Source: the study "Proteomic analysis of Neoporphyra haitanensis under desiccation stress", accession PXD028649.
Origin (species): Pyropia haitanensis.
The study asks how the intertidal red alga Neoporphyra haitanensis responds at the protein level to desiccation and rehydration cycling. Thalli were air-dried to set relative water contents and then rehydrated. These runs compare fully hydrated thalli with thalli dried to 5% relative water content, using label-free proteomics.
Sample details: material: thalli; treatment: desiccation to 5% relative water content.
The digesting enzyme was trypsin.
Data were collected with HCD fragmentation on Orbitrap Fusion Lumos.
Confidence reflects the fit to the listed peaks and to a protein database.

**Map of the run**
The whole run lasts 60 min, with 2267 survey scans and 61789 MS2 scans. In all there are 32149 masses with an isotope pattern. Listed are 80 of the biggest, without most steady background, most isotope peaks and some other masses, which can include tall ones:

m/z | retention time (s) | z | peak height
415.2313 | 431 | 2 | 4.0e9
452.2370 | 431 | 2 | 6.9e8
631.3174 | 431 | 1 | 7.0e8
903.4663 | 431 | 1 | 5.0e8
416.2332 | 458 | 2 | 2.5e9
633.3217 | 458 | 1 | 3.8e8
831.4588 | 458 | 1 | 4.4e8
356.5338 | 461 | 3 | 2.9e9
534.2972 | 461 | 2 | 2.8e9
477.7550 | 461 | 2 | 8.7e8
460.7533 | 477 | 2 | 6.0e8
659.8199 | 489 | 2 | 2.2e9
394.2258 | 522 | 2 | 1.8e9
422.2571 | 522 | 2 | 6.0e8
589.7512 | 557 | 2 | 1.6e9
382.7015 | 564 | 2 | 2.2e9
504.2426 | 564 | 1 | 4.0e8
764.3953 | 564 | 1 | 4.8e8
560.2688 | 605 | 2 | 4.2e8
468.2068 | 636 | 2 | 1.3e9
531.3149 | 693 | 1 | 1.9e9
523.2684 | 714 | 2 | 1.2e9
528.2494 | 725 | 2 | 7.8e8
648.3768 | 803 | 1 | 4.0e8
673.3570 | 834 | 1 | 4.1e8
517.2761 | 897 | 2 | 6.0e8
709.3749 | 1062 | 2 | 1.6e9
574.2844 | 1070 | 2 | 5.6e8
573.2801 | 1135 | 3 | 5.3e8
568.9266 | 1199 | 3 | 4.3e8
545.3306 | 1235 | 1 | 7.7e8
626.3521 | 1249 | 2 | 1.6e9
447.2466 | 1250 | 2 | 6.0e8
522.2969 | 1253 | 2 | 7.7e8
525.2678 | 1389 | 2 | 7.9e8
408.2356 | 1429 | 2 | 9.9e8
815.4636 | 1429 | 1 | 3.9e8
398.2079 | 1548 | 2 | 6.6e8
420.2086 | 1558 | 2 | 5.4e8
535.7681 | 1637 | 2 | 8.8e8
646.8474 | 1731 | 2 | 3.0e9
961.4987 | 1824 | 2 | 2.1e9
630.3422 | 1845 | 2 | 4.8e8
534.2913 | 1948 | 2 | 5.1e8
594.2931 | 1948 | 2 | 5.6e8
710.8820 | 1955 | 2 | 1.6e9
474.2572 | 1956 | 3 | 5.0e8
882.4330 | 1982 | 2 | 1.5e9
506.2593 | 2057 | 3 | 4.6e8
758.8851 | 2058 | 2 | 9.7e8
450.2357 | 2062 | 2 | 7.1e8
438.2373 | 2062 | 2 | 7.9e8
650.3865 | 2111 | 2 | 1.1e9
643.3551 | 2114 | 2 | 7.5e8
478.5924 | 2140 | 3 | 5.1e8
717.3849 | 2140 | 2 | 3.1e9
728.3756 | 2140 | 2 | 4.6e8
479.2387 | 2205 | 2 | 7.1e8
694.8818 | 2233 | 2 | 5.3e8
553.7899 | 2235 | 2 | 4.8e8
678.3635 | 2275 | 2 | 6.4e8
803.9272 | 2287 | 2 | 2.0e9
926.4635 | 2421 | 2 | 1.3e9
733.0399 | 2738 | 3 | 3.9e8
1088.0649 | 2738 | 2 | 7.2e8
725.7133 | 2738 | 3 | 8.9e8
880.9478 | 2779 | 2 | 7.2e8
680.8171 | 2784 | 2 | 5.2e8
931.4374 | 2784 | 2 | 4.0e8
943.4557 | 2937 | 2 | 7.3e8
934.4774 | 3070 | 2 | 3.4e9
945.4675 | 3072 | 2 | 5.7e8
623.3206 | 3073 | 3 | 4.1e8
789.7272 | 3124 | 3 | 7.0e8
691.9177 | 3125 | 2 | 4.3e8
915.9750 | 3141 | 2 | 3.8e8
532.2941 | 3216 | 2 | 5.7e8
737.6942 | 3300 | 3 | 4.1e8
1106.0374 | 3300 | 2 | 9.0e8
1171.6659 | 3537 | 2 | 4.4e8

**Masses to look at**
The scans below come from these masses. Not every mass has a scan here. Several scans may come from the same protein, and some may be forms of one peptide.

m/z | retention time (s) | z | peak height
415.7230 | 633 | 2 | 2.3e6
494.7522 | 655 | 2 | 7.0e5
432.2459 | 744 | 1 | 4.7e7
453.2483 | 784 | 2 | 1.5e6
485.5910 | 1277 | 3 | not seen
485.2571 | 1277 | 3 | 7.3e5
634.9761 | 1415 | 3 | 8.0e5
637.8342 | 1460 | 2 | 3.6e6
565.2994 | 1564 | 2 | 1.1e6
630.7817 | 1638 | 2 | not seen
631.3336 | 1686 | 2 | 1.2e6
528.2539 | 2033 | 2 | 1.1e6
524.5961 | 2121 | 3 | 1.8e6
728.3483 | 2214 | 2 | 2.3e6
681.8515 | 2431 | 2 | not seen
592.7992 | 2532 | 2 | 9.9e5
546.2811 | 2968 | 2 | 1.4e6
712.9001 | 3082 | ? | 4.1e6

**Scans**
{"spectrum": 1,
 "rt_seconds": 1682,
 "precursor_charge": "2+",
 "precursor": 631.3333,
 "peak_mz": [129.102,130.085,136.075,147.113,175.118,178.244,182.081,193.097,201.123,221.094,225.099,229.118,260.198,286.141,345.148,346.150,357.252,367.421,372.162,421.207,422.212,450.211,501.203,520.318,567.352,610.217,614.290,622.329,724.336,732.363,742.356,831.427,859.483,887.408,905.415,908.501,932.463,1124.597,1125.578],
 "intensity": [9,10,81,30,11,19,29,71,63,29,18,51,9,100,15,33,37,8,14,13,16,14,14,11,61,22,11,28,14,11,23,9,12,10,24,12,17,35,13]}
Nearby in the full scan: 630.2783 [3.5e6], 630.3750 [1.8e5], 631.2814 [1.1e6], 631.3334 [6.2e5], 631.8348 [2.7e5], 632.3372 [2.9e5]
Annotation:
imm(Y)	136.08
y3	357.25
y9	1124.60
y1	147.11
parent-18^2	622.33
b7	905.42
b6	742.36
b2	225.10
b6-18	724.34
b4	501.20
y4	520.32
b5	614.29
b7-18	887.41
y1-17	130.09
y1-18	129.10
y2	260.20
Possible identities:
  HSEFIQYPIK, probability 99%

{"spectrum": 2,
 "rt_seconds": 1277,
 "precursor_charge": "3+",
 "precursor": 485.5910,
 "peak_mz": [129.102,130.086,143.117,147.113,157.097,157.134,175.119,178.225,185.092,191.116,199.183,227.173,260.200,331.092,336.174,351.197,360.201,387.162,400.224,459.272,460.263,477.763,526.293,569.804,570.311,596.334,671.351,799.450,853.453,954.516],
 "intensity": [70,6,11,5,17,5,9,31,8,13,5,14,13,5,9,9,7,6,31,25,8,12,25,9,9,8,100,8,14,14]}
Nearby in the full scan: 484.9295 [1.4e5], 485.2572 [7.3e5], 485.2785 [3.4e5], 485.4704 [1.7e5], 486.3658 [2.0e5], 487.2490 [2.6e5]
Annotation:
y5	459.27
y11^2	526.29
y10	954.52
y9	853.45
a2	191.12
y10^2	477.76
y1	175.12
y12^2 13C	570.31
y12^2	569.80
y6	596.33
y4	360.20
Possible identities:
  FAPSPTGSLHVGGAR at M+1, probability 99%

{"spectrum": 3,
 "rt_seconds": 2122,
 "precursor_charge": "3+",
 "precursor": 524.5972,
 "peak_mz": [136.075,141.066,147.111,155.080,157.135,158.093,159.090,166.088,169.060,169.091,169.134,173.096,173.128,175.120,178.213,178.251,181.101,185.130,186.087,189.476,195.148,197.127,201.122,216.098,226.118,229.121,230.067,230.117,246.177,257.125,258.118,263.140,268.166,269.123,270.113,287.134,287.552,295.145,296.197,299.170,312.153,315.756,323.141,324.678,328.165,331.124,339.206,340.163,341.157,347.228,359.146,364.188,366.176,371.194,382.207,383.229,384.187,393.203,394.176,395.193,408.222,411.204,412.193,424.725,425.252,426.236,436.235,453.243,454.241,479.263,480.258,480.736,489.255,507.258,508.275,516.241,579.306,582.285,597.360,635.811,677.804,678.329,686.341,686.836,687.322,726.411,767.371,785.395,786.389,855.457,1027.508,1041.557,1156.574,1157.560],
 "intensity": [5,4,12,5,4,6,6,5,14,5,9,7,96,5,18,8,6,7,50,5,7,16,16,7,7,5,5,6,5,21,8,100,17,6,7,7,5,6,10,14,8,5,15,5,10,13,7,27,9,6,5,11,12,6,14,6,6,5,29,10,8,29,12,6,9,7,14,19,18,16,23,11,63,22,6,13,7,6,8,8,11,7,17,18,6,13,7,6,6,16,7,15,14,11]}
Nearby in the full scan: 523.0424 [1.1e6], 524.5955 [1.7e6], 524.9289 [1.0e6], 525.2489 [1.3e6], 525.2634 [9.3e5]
Annotation:
a2	173.13
y11^2	686.34
y7	855.46
b2	201.12
y8	1041.56
y9	1156.57
y6	726.41
y1	147.11
y10^2	635.81
y5	597.36
imm(W)	159.09
parent^2	786.39
y3	347.23
y2	246.18
Possible identities:
  SITNDWEEHLTVK, probability 99%

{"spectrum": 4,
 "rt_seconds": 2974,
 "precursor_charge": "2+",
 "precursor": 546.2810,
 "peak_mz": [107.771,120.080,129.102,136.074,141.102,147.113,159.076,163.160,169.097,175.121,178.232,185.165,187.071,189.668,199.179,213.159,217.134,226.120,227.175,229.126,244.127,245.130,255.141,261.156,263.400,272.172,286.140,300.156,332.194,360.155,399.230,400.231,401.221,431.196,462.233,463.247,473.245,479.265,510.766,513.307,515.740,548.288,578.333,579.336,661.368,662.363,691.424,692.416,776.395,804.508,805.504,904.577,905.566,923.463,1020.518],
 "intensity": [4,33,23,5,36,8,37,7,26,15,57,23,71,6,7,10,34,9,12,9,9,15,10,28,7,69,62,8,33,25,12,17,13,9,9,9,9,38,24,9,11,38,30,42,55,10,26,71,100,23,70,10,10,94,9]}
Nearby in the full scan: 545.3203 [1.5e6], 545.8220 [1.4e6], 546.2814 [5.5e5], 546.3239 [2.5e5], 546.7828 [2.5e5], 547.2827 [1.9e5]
Annotation:
y6	776.40
y7	923.46
y2	272.17
y5	661.37
y4	548.29
a2	141.10
imm(F)	120.08
b2	169.10
PFD internal	360.16
y8^2	510.77
y1	175.12
y3	401.22
y2-17	255.14
y8	1020.52
b4	431.20
y7^2	462.23
Possible identities:
  APFDLFEPR, probability 99%
Probable co-eluting peptide: DAVLLVFANK, 2+, precursor 545.32. Ions: y1 147.11, b2 187.07, y2 261.16, b3 286.14, y3 332.19, y4 479.27, y5 578.33

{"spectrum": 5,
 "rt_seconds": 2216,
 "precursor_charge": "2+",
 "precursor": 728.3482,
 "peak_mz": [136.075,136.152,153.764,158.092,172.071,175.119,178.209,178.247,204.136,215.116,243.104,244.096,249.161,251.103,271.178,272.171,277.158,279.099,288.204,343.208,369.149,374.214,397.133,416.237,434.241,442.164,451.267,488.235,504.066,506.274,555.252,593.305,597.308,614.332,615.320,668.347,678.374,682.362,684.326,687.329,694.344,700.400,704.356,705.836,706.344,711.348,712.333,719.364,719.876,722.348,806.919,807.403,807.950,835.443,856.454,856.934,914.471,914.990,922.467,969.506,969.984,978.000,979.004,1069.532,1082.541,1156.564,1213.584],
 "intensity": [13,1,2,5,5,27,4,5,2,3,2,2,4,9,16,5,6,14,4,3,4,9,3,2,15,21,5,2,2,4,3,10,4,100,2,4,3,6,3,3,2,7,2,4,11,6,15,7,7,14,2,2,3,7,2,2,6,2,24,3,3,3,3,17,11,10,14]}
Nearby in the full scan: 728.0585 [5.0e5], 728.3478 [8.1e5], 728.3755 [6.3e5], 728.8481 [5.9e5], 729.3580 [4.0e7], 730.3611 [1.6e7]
Annotation:
y1	175.12
y8	922.47
y9	1069.53
y6	722.35
y11	1213.58
imm(Y)	136.08
y10	1156.56
y5	593.31
y7	835.44
y2	272.17
b3	172.07
y1-17	158.09
y4	506.27
b6-18	369.15
y3	343.21
Possible identities:
  GGGAGSFSIESYAPR, probability 99%

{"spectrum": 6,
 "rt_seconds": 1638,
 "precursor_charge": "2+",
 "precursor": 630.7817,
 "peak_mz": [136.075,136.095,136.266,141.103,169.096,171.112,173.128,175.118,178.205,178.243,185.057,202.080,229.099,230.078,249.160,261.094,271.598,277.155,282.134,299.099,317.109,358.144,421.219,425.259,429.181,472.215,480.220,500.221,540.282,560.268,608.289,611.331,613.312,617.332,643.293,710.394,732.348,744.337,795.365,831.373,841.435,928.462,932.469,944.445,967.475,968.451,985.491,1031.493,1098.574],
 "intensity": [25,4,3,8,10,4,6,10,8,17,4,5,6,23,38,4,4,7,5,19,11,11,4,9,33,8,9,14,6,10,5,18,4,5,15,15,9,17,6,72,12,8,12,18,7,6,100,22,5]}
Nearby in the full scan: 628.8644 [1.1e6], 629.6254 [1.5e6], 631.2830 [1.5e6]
Annotation:
y7	831.37
imm(Y)	136.08
b2	230.08
y9	1031.49
b3-18	299.10
y8	944.45
y6	744.34
y5	643.29
b3	317.11
y1	175.12
y4	480.22
a2	202.08
Possible identities:
  DNSLSTYMSSR, probability 99%
Probable co-eluting peptide: YIGSMVADIHR, 2+, precursor 631.32. Ions: b2 277.16, y5 611.33, y6 710.39, y7 841.44, y8 928.46, y9 985.49, y10 1098.57

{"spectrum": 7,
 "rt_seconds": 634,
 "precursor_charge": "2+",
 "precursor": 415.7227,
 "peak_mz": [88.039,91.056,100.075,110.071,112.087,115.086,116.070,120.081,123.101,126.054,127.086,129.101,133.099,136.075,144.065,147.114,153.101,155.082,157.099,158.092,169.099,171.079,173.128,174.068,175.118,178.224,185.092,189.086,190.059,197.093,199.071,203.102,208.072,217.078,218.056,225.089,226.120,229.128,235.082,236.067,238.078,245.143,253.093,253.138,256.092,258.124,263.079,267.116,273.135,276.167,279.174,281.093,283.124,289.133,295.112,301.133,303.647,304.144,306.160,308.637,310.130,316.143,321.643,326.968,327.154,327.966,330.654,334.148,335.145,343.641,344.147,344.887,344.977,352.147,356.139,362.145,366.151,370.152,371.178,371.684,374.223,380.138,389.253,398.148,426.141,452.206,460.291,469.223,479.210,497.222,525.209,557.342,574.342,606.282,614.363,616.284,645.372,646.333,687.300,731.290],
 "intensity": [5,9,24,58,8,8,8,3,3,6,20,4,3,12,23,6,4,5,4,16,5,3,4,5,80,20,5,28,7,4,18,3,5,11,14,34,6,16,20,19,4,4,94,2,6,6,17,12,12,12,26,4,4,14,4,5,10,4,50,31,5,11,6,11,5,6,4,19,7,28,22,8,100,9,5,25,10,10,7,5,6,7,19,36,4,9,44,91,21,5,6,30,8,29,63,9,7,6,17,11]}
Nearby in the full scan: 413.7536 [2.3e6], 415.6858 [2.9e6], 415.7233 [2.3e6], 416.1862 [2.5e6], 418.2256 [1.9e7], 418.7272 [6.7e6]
Annotation:
y1	175.12
y6	614.36
y4	460.29
y5	557.34
a2	189.09
y5^2	279.17
y3	389.25
b2-18	199.07
y1-17	158.09
y2	276.17
b2	217.08
imm(R-17)	112.09
GPA internal	226.12
b3-18	256.09
a1	88.04
Possible identities:
  DTGPALTR, probability 99%

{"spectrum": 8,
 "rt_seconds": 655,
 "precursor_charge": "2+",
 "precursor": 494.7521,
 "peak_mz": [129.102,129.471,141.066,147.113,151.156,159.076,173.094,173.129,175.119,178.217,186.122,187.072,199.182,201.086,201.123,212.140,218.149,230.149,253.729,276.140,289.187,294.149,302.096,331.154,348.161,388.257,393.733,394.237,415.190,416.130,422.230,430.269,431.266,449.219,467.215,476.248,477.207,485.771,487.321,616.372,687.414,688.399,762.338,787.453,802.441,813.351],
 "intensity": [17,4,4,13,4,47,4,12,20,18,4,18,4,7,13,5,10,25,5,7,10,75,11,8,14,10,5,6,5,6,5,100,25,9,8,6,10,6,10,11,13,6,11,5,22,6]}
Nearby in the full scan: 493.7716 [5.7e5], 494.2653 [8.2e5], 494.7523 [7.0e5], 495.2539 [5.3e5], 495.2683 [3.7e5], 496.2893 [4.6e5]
Annotation:
a2	159.08
y8	802.44
b2	187.07
y1-18	129.10
y7	687.41
y2-17	201.12
y1	147.11
b3	302.10
y6	616.37
y4	388.26
y3	289.19
y5	487.32
y2	218.15
Possible identities:
  DADAEVVAAK, probability 99%

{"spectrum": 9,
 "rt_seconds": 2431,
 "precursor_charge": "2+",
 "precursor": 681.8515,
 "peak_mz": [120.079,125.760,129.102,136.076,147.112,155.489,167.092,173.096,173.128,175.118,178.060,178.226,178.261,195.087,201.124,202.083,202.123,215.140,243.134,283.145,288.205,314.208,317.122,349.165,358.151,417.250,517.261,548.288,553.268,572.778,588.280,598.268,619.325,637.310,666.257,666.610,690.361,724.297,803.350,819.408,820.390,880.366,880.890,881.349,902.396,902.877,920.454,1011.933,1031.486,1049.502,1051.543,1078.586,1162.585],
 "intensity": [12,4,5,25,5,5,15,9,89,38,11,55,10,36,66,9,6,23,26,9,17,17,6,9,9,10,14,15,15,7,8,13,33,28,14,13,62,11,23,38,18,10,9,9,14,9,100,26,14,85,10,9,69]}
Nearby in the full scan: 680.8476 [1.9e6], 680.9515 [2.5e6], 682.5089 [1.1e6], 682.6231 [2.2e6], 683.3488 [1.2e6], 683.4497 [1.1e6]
Annotation:
y8	920.45
a2	173.13
y9	1049.50
y10	1162.59
b2	201.12
y6	690.36
y7	819.41
y1	175.12
y5	619.33
LE internal	243.13
LE-28 internal	215.14
y2	288.21
b3	314.21
y4	548.29
y9-18	1031.49
y3	417.25
Possible identities:
  SILETEAAMEIR, probability 99%

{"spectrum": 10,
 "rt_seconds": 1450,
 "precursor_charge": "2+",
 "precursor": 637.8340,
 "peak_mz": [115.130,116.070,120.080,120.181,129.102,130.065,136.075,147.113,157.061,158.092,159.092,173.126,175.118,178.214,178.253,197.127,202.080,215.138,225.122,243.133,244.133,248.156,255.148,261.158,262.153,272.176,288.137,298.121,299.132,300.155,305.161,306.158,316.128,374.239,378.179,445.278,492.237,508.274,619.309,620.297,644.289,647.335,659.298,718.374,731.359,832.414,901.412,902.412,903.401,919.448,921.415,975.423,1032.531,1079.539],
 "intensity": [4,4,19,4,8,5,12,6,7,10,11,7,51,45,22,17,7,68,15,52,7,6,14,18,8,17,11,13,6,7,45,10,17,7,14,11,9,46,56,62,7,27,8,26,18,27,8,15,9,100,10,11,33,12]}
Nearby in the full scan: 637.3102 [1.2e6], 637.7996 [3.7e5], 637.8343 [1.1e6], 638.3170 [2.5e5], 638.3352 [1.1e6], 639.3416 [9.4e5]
Annotation:
y9	919.45
a2	215.14
b2	243.13
y10	1032.53
y8	832.41
y6	647.34
y7	718.37
y2	261.16
y9-17	902.41
b2-18	225.12
y4	445.28
y1-18	129.10
DAL internal	300.16
y3	374.24
y1	147.11
Possible identities:
  ELISNASDALNK, probability 99%

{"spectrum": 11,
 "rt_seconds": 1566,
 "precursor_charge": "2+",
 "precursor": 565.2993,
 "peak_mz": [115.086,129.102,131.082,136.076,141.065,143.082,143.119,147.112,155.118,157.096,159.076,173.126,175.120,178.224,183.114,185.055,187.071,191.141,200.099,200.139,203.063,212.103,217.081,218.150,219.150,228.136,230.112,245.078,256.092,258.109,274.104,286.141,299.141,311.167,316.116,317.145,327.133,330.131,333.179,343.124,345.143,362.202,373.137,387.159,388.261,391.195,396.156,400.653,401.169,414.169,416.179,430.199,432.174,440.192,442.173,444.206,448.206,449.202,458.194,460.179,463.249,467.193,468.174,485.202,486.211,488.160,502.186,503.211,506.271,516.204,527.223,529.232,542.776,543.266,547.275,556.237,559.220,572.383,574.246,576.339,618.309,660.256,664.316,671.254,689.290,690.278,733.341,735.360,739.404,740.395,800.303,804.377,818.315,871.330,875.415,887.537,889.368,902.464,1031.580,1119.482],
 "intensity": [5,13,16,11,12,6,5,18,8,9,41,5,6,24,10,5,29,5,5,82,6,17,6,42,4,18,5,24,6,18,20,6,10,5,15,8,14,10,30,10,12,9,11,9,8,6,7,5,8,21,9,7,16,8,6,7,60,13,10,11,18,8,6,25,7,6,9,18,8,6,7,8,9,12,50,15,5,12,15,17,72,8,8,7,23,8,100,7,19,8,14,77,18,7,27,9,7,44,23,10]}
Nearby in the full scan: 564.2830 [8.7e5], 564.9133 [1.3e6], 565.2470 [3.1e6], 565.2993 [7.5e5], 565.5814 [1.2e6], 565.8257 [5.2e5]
Annotation:
a2	200.14
y8	902.46
y7	739.40
y1	147.11
y5	463.25
b2	228.14
y6	576.34
y1-18	129.10
imm(Y)	136.08
y4	362.20
b3	391.20
Possible identities:
  NIYYITGASK, probability 90%

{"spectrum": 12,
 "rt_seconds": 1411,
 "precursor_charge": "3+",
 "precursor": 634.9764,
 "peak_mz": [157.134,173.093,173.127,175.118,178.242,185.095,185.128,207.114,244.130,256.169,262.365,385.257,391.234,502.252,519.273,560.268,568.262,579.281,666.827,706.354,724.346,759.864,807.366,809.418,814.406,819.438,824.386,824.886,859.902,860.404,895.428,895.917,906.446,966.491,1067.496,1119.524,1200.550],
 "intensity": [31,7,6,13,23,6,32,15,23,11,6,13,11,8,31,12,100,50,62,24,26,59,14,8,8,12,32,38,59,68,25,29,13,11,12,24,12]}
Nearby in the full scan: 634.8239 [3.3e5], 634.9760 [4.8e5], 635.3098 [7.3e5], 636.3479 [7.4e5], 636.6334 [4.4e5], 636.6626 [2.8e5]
Annotation:
y15^2 13C	860.40
y11^2	666.83
y15^2	859.90
y13^2	759.86
y14^2 13C	824.89
b2	185.13
y14^2	824.39
a2	157.13
y4	519.27
y12^2	724.35
y16^2	895.43
y9	1119.52
y1	175.12
y9^2	560.27
b3	256.17
y4-17	502.25
Possible identities:
  LAAEADGRPPQYDGTWR, probability 99%

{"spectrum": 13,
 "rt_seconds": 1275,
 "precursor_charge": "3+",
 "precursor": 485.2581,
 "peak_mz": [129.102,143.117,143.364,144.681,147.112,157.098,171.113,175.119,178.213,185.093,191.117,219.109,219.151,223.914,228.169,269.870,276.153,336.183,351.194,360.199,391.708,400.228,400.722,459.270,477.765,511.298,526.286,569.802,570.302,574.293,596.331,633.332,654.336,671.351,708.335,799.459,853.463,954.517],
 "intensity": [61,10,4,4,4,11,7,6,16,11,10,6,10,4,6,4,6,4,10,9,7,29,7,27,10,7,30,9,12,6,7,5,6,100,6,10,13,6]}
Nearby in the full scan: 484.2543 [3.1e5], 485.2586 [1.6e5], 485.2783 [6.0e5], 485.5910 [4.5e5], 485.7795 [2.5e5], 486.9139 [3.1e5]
Annotation:
y11^2	526.29
y5	459.27
y9	853.46
y12^2 13C	570.30
y10^2	477.77
a2	191.12
y12^2	569.80
y4	360.20
y6	596.33
y10	954.52
y1	175.12
b2	219.11
Possible identities:
  FAPSPTGSLHVGGAR, probability 99%

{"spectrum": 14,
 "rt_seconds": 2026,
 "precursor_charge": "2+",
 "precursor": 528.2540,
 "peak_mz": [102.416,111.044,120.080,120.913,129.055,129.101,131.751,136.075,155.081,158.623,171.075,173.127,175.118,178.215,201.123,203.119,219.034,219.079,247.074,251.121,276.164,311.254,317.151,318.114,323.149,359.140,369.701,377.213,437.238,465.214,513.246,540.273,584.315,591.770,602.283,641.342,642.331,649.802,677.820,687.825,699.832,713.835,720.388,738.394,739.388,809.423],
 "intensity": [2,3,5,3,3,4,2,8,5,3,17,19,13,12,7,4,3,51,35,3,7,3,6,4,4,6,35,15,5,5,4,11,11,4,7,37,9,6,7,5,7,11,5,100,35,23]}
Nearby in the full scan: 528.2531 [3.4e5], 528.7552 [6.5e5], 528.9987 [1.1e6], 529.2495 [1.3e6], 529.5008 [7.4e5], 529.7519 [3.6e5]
Annotation:
y6	738.39
a2	219.08
y5	641.34
y6^2	369.70
b2	247.07
y7	809.42
y1	175.12
y4	584.32
imm(Y)	136.08
imm(F)	120.08
PG internal	155.08
PGFY internal	465.21
b3	318.11
Possible identities:
  DMAPGFYVR, probability 90%

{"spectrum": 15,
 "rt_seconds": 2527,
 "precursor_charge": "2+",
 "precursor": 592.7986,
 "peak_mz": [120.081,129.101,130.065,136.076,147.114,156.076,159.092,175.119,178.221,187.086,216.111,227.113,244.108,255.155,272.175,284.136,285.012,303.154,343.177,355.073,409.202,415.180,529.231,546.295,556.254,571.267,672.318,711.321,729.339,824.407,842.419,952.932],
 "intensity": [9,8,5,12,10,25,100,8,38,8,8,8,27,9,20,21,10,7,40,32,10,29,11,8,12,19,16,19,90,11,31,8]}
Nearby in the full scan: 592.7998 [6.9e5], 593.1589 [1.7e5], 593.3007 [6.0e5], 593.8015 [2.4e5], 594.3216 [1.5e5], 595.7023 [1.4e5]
Annotation:
imm(W)	159.09
y8	729.34
b3	343.18
y9	842.42
y4	415.18
GW internal	244.11
y1	156.08
y3	284.14
y6	571.27
y8-18	711.32
y7	672.32
y9-18	824.41
a2	129.10
y2	227.11
Possible identities:
  VGWIGTGVMGAH, probability 99%

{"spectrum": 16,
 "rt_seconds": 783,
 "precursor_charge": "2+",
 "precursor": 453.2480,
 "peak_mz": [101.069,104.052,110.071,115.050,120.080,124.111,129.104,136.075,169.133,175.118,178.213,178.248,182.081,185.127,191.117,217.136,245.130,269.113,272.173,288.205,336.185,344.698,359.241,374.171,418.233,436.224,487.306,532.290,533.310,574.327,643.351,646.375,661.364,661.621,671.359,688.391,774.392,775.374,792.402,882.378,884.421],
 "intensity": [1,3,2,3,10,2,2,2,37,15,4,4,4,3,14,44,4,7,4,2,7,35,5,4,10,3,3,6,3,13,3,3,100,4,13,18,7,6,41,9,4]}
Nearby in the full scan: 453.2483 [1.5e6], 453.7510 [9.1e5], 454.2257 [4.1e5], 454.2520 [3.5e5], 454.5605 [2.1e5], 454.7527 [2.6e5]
Annotation:
y6	661.36
a2	217.14
y7	792.40
y1	175.12
y5	574.33
y7-18	774.39
y7-17	775.37
y3	359.24
b2	245.13
y4	487.31
y6-18	643.35
AL internal	185.13
imm(M)	104.05
y2	288.21
imm(Q)	101.07
Possible identities:
  IMSSQALR, probability 99%

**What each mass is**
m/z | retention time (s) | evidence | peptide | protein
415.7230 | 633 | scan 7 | DTGPALTR | Heat shock protein 90-2 (W0IAD1)
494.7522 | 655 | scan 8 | DADAEVVAAK | Uncharacterized protein (A0ACC3BTB3)
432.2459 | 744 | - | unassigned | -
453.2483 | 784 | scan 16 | IMSSQALR | Heat shock protein 90-2 (W0IAD1)
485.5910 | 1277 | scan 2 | FAPSPTGSLHVGGAR at M+1 | Uncharacterized protein (A0ACC3BTB3)
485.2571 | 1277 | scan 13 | FAPSPTGSLHVGGAR | Uncharacterized protein (A0ACC3BTB3)
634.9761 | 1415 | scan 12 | LAAEADGRPPQYDGTWR | Uncharacterized protein (A0ACC3BTB3)
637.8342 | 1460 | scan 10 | ELISNASDALNK | Heat shock protein 90-2 (W0IAD1)
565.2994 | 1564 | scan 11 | NIYYITGASK | Heat shock protein 90-2 (W0IAD1)
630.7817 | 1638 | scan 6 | DNSLSTYMSSR | Heat shock protein 90-2 (W0IAD1)
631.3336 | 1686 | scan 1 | HSEFIQYPIK | Heat shock protein 90-2 (W0IAD1)
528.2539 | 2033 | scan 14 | DMAPGFYVR | Uncharacterized protein (A0ACC3BLV2)
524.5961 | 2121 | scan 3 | SITNDWEEHLTVK | Heat shock protein 90-2 (W0IAD1)
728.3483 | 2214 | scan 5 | GGGAGSFSIESYAPR | Uncharacterized protein (A0ACC3BLV2)
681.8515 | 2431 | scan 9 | SILETEAAMEIR | Heat shock protein 90-2 (W0IAD1)
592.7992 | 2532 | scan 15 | VGWIGTGVMGAH | Uncharacterized protein (A0ACC3BLV2)
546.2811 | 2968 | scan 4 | APFDLFEPR | Heat shock protein 90-2 (W0IAD1)
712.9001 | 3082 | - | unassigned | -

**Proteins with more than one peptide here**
- Scans 1, 3, 4, 6, 7, 9, 10, 11 and 16: 9 peptides of Heat shock protein 90-2 (W0IAD1, Pyropia haitanensis). These scans cover residues 59-70, 80-91, 187-194, 222-231, 341-353, 373-381, 516-525 and 639-657 of its 760 residues.
- Scans 2, 8, 12 and 13: 3 peptides of Uncharacterized protein (I4F81_003858, A0ACC3BTB3, Pyropia yezoensis). These scans cover residues 89-103 and 200-226 of its 600 residues.
- Scans 5, 14 and 15: 3 peptides of Uncharacterized protein (I4F81_001563, A0ACC3BLV2, Pyropia yezoensis). These scans cover residues 45-56, 250-264 and 269-277 of its 343 residues.